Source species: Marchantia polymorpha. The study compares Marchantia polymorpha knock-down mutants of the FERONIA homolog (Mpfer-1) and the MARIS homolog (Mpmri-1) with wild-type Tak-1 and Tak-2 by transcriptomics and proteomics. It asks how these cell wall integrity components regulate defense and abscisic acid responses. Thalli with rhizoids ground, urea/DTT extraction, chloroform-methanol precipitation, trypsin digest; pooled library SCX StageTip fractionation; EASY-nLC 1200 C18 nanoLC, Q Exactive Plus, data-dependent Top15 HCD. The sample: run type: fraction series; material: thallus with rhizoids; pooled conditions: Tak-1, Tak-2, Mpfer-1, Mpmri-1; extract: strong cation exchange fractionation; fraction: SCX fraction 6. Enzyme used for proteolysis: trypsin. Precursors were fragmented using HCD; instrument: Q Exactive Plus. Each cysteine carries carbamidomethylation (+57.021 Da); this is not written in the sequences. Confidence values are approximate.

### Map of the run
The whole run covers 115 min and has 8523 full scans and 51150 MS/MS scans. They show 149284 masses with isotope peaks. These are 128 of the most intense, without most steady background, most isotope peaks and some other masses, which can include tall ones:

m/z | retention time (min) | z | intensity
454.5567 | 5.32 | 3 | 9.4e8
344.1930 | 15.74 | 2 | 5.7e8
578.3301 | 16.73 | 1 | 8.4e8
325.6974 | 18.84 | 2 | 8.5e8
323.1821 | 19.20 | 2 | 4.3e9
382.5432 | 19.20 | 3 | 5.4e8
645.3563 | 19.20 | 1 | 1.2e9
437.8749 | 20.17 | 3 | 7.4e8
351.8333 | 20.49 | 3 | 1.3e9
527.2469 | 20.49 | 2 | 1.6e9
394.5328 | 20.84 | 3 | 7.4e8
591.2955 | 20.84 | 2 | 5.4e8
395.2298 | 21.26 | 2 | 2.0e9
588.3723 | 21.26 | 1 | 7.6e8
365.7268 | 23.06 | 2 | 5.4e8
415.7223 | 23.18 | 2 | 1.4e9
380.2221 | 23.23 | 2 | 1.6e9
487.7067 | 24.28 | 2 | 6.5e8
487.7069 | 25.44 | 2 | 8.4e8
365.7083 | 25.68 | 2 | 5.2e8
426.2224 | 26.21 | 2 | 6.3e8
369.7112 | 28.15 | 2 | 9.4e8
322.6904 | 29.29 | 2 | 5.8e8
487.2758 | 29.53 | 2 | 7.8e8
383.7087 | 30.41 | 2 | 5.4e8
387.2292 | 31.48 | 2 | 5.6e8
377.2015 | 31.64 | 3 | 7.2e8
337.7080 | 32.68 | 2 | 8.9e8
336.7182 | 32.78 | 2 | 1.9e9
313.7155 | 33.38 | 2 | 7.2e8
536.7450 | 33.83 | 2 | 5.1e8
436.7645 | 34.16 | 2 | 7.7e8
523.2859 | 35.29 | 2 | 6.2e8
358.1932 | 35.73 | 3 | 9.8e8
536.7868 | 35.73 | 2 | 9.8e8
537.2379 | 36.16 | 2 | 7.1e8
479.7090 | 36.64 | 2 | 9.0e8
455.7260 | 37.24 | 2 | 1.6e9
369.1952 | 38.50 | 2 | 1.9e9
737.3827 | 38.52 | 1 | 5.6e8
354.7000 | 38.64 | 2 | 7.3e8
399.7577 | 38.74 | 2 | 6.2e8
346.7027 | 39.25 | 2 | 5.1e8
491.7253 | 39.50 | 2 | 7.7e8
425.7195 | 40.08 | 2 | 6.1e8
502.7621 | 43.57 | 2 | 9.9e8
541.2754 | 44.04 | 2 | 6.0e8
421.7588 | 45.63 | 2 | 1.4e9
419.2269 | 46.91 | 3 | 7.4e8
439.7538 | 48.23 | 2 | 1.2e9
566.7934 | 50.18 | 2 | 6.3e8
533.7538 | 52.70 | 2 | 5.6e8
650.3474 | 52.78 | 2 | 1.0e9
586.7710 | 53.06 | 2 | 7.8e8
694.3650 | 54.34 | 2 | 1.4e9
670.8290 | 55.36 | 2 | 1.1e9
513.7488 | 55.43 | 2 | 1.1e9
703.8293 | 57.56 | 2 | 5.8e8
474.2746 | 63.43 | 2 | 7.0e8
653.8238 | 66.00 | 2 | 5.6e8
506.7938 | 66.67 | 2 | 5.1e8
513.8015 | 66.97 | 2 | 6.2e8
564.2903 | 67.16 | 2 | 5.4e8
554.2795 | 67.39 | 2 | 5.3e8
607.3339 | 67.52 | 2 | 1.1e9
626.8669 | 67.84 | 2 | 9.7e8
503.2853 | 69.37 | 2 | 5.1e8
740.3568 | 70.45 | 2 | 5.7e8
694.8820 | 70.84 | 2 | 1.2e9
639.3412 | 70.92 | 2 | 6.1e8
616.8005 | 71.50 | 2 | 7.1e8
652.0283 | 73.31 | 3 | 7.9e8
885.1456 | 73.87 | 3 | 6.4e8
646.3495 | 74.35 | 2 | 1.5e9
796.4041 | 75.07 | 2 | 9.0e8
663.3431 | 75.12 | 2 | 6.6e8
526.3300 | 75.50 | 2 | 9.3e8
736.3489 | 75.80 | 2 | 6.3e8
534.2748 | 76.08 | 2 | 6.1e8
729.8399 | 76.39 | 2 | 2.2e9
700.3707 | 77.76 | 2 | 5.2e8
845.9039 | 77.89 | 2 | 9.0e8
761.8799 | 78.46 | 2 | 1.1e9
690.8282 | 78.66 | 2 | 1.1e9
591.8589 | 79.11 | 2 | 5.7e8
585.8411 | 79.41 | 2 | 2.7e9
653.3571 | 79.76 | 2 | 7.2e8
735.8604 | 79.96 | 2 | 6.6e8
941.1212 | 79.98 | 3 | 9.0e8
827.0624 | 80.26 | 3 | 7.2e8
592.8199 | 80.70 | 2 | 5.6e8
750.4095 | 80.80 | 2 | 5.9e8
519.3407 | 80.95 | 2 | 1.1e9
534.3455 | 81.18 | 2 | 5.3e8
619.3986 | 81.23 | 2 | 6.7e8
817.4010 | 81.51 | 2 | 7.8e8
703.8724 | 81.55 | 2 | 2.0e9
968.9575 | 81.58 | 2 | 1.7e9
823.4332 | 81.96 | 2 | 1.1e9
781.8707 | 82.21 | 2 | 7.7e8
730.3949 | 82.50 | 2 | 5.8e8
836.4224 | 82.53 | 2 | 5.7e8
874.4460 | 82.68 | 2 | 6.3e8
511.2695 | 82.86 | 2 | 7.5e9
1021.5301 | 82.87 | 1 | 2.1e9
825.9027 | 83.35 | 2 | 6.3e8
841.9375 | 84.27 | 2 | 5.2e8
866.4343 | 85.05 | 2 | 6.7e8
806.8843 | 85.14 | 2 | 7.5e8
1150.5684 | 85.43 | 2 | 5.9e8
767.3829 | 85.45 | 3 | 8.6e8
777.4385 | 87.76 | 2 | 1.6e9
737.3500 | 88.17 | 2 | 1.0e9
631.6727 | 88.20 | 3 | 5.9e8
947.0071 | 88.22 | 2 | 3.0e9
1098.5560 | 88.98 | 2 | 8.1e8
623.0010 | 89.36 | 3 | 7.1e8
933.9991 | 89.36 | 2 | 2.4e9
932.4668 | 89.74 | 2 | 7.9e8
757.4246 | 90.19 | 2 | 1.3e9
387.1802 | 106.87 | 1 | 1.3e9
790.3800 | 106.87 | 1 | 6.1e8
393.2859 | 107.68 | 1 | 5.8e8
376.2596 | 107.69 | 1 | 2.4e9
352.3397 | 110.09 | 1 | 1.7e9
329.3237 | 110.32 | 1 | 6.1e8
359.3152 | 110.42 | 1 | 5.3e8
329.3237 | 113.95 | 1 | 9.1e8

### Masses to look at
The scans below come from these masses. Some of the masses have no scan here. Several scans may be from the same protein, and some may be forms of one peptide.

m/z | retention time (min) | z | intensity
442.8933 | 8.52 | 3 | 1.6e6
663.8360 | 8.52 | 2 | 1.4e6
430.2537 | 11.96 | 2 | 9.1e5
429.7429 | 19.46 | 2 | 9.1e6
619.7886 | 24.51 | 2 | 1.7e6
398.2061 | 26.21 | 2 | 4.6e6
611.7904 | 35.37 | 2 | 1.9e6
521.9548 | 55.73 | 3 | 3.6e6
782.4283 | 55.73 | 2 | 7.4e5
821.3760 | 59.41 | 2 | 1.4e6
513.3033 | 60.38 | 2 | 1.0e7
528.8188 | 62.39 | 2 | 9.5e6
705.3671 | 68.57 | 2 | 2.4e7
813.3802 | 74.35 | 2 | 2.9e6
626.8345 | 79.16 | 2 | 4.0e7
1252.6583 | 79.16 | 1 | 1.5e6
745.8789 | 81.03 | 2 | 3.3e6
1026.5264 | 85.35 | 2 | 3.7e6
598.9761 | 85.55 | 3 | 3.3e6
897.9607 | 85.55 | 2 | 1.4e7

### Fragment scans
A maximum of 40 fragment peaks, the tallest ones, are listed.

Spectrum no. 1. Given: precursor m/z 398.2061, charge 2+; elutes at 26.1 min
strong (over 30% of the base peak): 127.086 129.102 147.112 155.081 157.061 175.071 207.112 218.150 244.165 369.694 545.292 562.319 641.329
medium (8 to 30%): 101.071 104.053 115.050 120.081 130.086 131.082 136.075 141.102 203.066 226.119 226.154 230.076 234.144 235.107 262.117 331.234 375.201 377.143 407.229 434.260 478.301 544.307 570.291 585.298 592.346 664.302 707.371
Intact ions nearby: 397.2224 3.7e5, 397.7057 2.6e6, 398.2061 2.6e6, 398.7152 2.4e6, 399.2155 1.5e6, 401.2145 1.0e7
Matches:
1) GPAYYPK, 0.99
From: Era-type G domain-containing protein (AXG93_1040s1460, A0A176VGG6)
Assignments:
  127.086 a2
  129.102 y1-H2O
  130.086 y1-NH3
  136.075 Imm-Y
  147.112 y1
  155.081 b2
  207.112 AY-CO internal
  226.119 b3
  226.154 y2-H2O
  235.107 AY internal
  244.165 y2
  369.694 y6++
  407.229 y3
  570.291 y4
  641.329 y5

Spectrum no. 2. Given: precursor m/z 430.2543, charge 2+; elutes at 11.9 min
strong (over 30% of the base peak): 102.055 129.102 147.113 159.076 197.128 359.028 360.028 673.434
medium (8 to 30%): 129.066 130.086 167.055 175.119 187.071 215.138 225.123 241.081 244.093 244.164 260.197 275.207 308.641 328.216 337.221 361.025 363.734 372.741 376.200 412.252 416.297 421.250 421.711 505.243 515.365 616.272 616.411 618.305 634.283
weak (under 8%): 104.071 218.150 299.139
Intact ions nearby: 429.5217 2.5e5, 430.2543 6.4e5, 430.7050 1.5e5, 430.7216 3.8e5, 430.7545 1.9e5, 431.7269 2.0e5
Matches:
1) DAGTVIRK, 0.99
From: phosphoenolpyruvate carboxylase (Mp_1g16440, A0AAF6AQT8)
Assignments:
  129.102 y1-H2O
  130.086 y1-NH3
  147.113 y1
  159.076 a2
  187.071 b2
  244.093 b3
  328.216 y6-H2O++
  337.221 y6++
  363.734 y7-H2O++
  372.741 y7++
  416.297 y3
  421.250 prec-H2O++
  515.365 y4
  616.411 y5
  673.434 y6

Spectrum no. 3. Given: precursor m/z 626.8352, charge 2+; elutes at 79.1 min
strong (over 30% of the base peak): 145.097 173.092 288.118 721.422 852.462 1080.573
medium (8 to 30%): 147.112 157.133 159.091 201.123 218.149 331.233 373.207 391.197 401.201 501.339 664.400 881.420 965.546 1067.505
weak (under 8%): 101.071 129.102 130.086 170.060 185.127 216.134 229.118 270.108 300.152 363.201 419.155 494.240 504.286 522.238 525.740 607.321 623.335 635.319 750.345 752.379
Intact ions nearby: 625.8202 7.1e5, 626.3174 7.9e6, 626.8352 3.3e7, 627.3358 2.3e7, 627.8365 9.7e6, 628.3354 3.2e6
Matches:
1) TADIMGYGLIAK, 0.99
From: phosphoenolpyruvate carboxylase (Mp_1g16440, A0AAF6AQT8)
Assignments:
  129.102 y1-H2O
  130.086 y1-NH3
  145.097 a2
  147.112 y1
  173.092 b2
  201.123 y2-NH3
  218.149 y2
  229.118 DI internal
  270.108 b3-H2O
  288.118 b3
  300.152 ADI internal
  331.233 y3
  373.207 a4
  391.197 GYGL internal
  401.201 b4
  501.339 y5
  664.400 y6
  721.422 y7
  852.462 y8
  965.546 y9
  1080.573 y10
Probable second peptide in the scan: ALWEEVDYVK (2+, m/z 626.32): b2 185.127, y5 623.335, y6 752.379, y7 881.420, y8 1067.505

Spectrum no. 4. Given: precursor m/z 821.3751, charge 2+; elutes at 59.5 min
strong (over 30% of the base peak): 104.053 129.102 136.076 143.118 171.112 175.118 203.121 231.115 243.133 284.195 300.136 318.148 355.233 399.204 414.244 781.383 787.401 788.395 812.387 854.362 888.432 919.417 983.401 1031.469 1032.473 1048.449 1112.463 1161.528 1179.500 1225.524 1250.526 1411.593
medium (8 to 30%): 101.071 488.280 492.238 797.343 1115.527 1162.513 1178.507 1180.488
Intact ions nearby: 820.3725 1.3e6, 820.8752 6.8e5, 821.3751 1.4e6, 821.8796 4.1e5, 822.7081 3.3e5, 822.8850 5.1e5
Matches:
1) MVSVLEEGM(ox)SASTER, 0.99
From: Era-type G domain-containing protein (AXG93_1040s1460, A0A176VGG6)
Assignments:
  104.053 Imm-M
  175.118 y1
  203.121 a2
  231.115 b2
  243.133 LE internal
  300.136 b3-H2O
  318.148 b3
  399.204 b4-H2O
  492.238 y4
  788.395 b7
  797.343 y7
  812.387 prec-H2O++
  854.362 y8
  983.401 y9
  1048.449 y10-CH4SO
  1112.463 y10
  1161.528 y11-CH4SO
  1225.524 y11

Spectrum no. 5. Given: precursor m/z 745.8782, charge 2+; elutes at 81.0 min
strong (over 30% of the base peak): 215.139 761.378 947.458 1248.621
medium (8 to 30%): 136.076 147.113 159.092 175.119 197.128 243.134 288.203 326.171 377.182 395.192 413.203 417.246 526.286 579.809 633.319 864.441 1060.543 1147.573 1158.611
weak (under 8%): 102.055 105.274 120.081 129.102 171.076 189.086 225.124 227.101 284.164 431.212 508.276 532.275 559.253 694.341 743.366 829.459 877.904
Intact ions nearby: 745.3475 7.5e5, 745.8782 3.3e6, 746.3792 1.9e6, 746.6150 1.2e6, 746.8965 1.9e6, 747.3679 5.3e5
Matches:
1) EITSLWQTDELR, 0.99
From: phosphoenolpyruvate carboxylase (Mp_1g16440, A0AAF6AQT8)
Assignments:
  102.055 a1
  159.092 Imm-W
  171.076 TS-H2O internal
  175.119 y1
  189.086 TS internal
  215.139 a2
  225.124 b2-H2O
  243.134 b2
  288.203 y2
  326.171 b3-H2O
  413.203 b4-H2O
  417.246 y3
  431.212 b4
  526.286 b5-H2O
  532.275 y4
  633.319 y5
  743.366 y6-H2O
  761.378 y6
  947.458 y7
  1060.543 y8
  1147.573 y9
  1248.621 y10

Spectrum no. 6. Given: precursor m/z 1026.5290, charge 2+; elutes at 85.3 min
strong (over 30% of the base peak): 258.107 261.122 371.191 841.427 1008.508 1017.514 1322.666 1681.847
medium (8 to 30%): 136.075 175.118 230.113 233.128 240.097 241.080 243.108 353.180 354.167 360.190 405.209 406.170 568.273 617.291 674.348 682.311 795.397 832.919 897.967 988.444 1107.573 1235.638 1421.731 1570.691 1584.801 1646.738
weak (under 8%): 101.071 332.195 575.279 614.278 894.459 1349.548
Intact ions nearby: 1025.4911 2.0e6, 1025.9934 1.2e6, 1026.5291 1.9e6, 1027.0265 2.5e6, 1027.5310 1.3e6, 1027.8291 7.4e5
Matches:
1) QEIPYVSQVNVLNYTER, 0.90
From: Era-type G domain-containing protein (AXG93_1040s1460, A0A176VGG6)
Assignments:
  101.071 a1
  136.075 Imm-Y
  175.118 y1
  230.113 a2
  233.128 PY-CO internal
  240.097 b2-H2O
  241.080 b2-NH3
  258.107 b2
  261.122 PY internal
  353.180 b3-H2O
  354.167 b3-NH3
  360.190 PYV internal
  371.191 b3
  405.209 y3
  568.273 y4
  575.279 PYVSQ internal
  614.278 b5-NH3
  674.348 PYVSQV internal
  682.311 y5
  795.397 y6
  832.919 y14-NH3++
  841.427 y14++
  894.459 y7
  897.967 y15++
  1008.508 y8
  1017.514 prec-H2O++
  1107.573 y9
  1235.638 y10
  1322.666 y11
  1421.731 y12
  1584.801 y13
  1681.847 y14

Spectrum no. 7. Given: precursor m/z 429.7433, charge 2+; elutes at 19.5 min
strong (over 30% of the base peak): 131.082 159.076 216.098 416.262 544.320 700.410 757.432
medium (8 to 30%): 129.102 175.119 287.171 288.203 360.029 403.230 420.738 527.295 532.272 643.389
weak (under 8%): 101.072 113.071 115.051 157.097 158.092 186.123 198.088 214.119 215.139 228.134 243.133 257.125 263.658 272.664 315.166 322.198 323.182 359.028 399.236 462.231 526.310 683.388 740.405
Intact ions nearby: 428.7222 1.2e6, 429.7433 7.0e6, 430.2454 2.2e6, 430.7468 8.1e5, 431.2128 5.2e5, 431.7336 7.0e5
Matches:
1) TGGVQQLR, 0.99
From: phosphoenolpyruvate carboxylase (Mp_1g16440, A0AAF6AQT8)
Assignments:
  101.072 Imm-Q
  115.051 GG internal
  129.102 GV-CO internal
  131.082 a2
  157.097 GV internal
  158.092 y1-NH3
  159.076 b2
  175.119 y1
  198.088 b3-H2O
  214.119 GGV internal
  216.098 b3
  228.134 VQ internal
  257.125 QQ internal
  272.664 y4++
  287.171 a4
  288.203 y2
  315.166 b4
  322.198 y5++
  399.236 y3-NH3
  416.262 y3
  420.738 prec-H2O++
  526.310 y4-H2O
  527.295 y4-NH3
  544.320 y4
  643.389 y5
  683.388 y6-NH3
  700.410 y6
  740.405 y7-NH3
  757.432 y7

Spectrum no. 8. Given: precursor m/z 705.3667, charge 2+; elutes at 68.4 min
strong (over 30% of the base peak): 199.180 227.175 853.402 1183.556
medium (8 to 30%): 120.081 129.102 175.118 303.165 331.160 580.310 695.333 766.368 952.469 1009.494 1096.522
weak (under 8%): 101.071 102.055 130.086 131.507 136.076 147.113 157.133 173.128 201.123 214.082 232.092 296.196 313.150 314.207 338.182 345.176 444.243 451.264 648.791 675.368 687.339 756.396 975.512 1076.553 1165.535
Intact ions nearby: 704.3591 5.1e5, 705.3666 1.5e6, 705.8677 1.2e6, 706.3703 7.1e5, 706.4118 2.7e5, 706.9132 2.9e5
Matches:
1) LISSGVSADELYR, 0.99
From: phosphoenolpyruvate carboxylase (Mp_1g16440, A0AAF6AQT8)
Assignments:
  102.055 Imm-E
  136.076 Imm-Y
  173.128 IS-CO internal
  175.118 y1
  199.180 a2
  201.123 IS internal
  214.082 SSG-H2O internal
  227.175 b2
  232.092 SSG internal
  296.196 b3-H2O
  314.207 b3
  331.160 SSGV internal
  338.182 y2
  345.176 ISSG internal
  451.264 y3
  580.310 y4
  695.333 y5
  766.368 y6
  853.402 y7
  952.469 y8
  1009.494 y9
  1096.522 y10
  1165.535 y11-H2O
  1183.556 y11

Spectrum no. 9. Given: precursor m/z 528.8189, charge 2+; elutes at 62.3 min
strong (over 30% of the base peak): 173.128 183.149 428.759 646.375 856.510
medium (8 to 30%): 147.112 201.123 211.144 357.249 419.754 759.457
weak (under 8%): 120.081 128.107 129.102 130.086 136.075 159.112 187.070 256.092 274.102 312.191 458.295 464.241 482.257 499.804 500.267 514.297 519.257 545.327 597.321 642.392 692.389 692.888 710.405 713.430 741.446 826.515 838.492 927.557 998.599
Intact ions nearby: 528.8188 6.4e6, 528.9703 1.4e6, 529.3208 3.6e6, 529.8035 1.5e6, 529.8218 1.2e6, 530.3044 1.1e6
Matches:
1) SLPLTSTPIK, 0.99
From: phosphoenolpyruvate carboxylase (Mp_1g16440, A0AAF6AQT8)
Assignments:
  129.102 y1-H2O
  130.086 y1-NH3
  147.112 y1
  173.128 a2
  183.149 LP-CO internal
  201.123 b2
  211.144 LP internal
  312.191 PLT internal
  357.249 y3
  419.754 y8-H2O++
  428.759 y8++
  458.295 y4
  500.267 PLTST internal
  545.327 y5
  597.321 PLTSTP internal
  646.375 y6
  741.446 y7-H2O
  759.457 y7
  838.492 y8-H2O
  856.510 y8

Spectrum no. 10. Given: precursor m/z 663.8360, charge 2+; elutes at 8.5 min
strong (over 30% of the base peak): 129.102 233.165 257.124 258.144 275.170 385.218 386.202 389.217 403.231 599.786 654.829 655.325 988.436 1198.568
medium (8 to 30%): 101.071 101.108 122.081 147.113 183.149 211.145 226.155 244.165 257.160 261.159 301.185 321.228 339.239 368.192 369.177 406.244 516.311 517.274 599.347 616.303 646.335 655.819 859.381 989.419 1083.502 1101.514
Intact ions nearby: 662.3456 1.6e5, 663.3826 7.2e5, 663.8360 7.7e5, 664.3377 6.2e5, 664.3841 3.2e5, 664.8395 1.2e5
Matches:
1) KPIENEGGNSGPK, 0.99
From: Era-type G domain-containing protein (AXG93_1040s1460, A0A176VGG6)
Assignments:
  101.108 a1
  129.102 y1-H2O
  147.113 y1
  183.149 PI-CO internal
  211.145 PI internal
  226.155 b2
  244.165 y2
  301.185 y3
  321.228 b3-H2O
  339.239 b3
  599.786 y12++
  616.303 y7
  654.829 prec-H2O++
  655.325 prec-NH3++
  859.381 y9
  988.436 y10
  1083.502 b11
  1101.514 y11
  1198.568 y12

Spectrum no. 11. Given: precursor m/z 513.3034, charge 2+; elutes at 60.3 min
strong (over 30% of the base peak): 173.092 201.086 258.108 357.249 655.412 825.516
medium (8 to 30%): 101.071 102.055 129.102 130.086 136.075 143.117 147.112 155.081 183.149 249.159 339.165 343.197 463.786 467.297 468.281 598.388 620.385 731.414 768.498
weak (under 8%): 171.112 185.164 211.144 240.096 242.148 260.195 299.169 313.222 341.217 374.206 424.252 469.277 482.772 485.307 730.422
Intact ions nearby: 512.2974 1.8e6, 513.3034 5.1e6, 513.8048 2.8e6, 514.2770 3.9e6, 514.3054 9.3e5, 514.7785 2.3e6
Matches:
1) AEGLGLQPLK, 0.99
From: phosphoenolpyruvate carboxylase (Mp_1g16440, A0AAF6AQT8)
Assignments:
  101.071 Imm-Q
  102.055 Imm-E
  129.102 y1-H2O
  130.086 y1-NH3
  143.117 GL-CO internal
  147.112 y1
  171.112 GL internal
  173.092 a2
  183.149 PL-CO internal
  201.086 b2
  211.144 PL internal
  240.096 b3-H2O
  242.148 LQ internal
  258.108 b3
  260.195 y2
  299.169 GLQ internal
  341.217 GLGL internal
  357.249 y3
  467.297 y4-H2O
  468.281 y4-NH3
  485.307 y4
  598.388 y5
  655.412 y6
  768.498 y7
  825.516 y8

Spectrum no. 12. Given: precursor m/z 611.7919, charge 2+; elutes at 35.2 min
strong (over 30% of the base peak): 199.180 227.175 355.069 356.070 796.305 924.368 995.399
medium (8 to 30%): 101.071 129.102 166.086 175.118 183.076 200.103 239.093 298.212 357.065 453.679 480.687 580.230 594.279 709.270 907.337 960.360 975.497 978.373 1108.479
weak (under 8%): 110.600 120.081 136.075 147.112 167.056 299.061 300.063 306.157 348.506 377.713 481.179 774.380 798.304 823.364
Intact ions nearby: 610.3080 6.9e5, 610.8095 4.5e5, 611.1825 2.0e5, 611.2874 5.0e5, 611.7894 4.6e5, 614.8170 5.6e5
Matches:
1) LLAQSECNMR selected as M+1, 0.99
From: phosphoenolpyruvate carboxylase (Mp_1g16440, A0AAF6AQT8)
Assignments:
  101.071 Imm-Q
  175.118 y1
  199.180 a2
  200.103 AQ internal
  227.175 b2
  298.212 b3
  306.157 y2
  453.679 y7-H2O++
  580.230 y4
  709.270 y5
  796.305 y6
  907.337 y7-NH3
  924.368 y7
  978.373 y8-NH3
  995.399 y8
  1108.479 y9

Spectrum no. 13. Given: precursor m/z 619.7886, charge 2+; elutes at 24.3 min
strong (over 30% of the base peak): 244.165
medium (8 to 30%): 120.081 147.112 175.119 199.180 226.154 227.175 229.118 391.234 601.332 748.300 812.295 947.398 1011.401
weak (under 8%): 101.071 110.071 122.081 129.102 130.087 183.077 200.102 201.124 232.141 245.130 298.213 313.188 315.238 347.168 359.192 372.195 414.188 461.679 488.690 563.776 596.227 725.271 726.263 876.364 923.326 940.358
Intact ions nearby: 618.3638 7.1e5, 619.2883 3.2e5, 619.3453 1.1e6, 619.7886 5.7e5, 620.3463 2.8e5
Matches:
1) LLAQSECNM(ox)R selected as M+1, 0.99
From: phosphoenolpyruvate carboxylase (Mp_1g16440, A0AAF6AQT8)
Assignments:
  101.071 Imm-Q
  175.119 y1
  199.180 a2
  227.175 b2
  298.213 b3
  313.188 LAQ internal
  461.679 y7-H2O++
  596.227 y4
  725.271 y5
  748.300 y6-CH4SO
  812.295 y6
  876.364 y7-CH4SO
  923.326 y7-NH3
  940.358 y7
  947.398 y8-CH4SO
  1011.401 y8

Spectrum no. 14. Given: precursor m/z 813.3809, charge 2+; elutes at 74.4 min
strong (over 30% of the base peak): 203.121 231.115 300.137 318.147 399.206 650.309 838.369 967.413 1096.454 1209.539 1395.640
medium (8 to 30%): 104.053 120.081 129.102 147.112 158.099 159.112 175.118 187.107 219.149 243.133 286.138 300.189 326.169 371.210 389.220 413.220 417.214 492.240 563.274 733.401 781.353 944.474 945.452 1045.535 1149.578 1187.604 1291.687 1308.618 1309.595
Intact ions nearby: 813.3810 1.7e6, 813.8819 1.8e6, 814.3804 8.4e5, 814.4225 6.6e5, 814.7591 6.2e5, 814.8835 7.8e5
Compared with scan 4, this peptide measures about 15.99 Da lighter. Shared peaks include that scan's b2, b3, y1 and y4. Moved by the same mass: scan 4's y7 to 781.353, y8 to 838.369, y9 to 967.413, y10 to 1096.454, y11 to 1209.539.
Matches:
1) MVSVLEEGMSASTER, 0.99
From: Era-type G domain-containing protein (AXG93_1040s1460, A0A176VGG6)
Assignments:
  104.053 Imm-M
  159.112 VS-CO internal
  175.118 y1
  187.107 VS internal
  203.121 a2
  231.115 b2
  243.133 LE internal
  300.137 b3-H2O
  300.189 SVL internal
  318.147 b3
  389.220 a4
  399.206 b4-H2O
  417.214 b4
  492.240 y4
  563.274 y5
  650.309 y6
  781.353 y7
  838.369 y8
  967.413 y9
  1096.454 y10
  1209.539 y11
  1308.618 y12
  1395.640 y13

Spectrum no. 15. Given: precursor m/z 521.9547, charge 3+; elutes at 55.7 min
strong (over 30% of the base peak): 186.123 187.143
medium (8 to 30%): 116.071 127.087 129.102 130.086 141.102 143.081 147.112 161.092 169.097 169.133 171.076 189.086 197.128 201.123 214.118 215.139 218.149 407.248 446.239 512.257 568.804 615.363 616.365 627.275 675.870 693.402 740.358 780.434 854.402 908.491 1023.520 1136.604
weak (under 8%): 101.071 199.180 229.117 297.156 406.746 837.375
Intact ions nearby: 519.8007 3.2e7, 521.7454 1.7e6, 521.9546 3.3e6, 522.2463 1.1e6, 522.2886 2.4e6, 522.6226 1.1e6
Matches:
1) NVTILDQSPHQLAK, 0.99
From: MPBQ/MBSQ family SAM-binding methyltransferase profile domain-containing protein (AXG93_2852s1000, A0A176WL72)
Assignments:
  101.071 Imm-Q
  129.102 y1-H2O
  130.086 y1-NH3
  147.112 y1
  186.123 a2
  187.143 TI-CO internal
  197.128 TI-H2O internal
  201.123 y2-NH3
  214.118 b2
  215.139 TI internal
  218.149 y2
  229.117 LD internal
  297.156 b3-H2O
  446.239 y8-NH3++
  568.804 y10++
  675.870 y12++
  693.402 y6
  780.434 y7
  908.491 y8
  1023.520 y9
  1136.604 y10

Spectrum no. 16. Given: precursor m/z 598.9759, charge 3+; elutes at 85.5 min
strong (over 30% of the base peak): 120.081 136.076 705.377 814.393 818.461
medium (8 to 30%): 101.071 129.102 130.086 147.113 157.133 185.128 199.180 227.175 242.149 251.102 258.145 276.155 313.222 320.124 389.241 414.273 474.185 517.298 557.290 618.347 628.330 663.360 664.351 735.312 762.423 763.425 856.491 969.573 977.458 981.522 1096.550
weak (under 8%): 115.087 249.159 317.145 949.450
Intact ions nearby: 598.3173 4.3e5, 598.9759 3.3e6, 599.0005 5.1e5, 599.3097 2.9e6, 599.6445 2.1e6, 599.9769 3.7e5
Matches:
1) LAGVTDAADYLSTQLEK, 0.99
From: phosphoenolpyruvate carboxylase (Mp_1g16440, A0AAF6AQT8)
Assignments:
  101.071 Imm-Q
  129.102 y1-H2O
  130.086 y1-NH3
  136.076 Imm-Y
  147.113 y1
  157.133 a2
  185.128 b2
  242.149 b3
  258.145 y2-H2O
  276.155 y2
  317.145 STQ internal
  389.241 y3
  517.298 y4
  557.290 b6
  618.347 y5
  628.330 b7
  705.377 y6
  814.393 b9
  818.461 y7
  977.458 b10
  981.522 y8
  1096.550 y9

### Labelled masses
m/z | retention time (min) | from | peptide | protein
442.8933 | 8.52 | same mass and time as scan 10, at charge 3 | KPIENEGGNSGPK | Era-type G domain-containing protein (A0A176VGG6)
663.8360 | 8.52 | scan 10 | KPIENEGGNSGPK | Era-type G domain-containing protein (A0A176VGG6)
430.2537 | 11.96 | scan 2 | DAGTVIRK | phosphoenolpyruvate carboxylase (A0AAF6AQT8)
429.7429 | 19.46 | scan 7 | TGGVQQLR | phosphoenolpyruvate carboxylase (A0AAF6AQT8)
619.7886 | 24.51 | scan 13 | LLAQSECNM(ox)R selected as M+1 | phosphoenolpyruvate carboxylase (A0AAF6AQT8)
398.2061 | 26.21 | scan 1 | GPAYYPK | Era-type G domain-containing protein (A0A176VGG6)
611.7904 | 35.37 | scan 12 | LLAQSECNMR selected as M+1 | phosphoenolpyruvate carboxylase (A0AAF6AQT8)
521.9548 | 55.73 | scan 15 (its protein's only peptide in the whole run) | NVTILDQSPHQLAK | MPBQ/MBSQ family SAM-binding methyltransferase profile domain-containing protein (A0A176WL72) (rests on one peptide)
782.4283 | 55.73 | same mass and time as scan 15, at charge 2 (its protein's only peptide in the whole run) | NVTILDQSPHQLAK | MPBQ/MBSQ family SAM-binding methyltransferase profile domain-containing protein (A0A176WL72) (rests on one peptide)
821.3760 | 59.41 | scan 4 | MVSVLEEGM(ox)SASTER | Era-type G domain-containing protein (A0A176VGG6)
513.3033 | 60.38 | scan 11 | AEGLGLQPLK | phosphoenolpyruvate carboxylase (A0AAF6AQT8)
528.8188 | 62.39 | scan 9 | SLPLTSTPIK | phosphoenolpyruvate carboxylase (A0AAF6AQT8)
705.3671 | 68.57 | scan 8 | LISSGVSADELYR | phosphoenolpyruvate carboxylase (A0AAF6AQT8)
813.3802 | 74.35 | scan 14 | MVSVLEEGMSASTER | Era-type G domain-containing protein (A0A176VGG6)
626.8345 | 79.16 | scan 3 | TADIMGYGLIAK | phosphoenolpyruvate carboxylase (A0AAF6AQT8)
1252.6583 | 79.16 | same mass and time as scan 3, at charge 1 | TADIMGYGLIAK | phosphoenolpyruvate carboxylase (A0AAF6AQT8)
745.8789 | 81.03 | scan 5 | EITSLWQTDELR | phosphoenolpyruvate carboxylase (A0AAF6AQT8)
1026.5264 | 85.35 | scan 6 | QEIPYVSQVNVLNYTER | Era-type G domain-containing protein (A0A176VGG6)
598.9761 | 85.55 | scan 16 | LAGVTDAADYLSTQLEK | phosphoenolpyruvate carboxylase (A0AAF6AQT8)
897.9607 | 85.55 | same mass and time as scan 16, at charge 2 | LAGVTDAADYLSTQLEK | phosphoenolpyruvate carboxylase (A0AAF6AQT8)

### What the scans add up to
- Scans 1, 4, 6, 10 and 14: 4 peptides of Era-type G domain-containing protein (AXG93_1040s1460, A0A176VGG6). These scans cover residues 118-130, 259-273, 332-338 and 364-380 of its 460 residues.
- Scans 2, 3, 5, 7, 8, 9, 11, 12, 13 and 16: 9 peptides of phosphoenolpyruvate carboxylase (Mp_1g16440, A0AAF6AQT8). These scans cover residues 49-75, 128-140, 197-208, 251-260, 396-407, 415-424, 690-697 and 888-895 of its 1060 residues.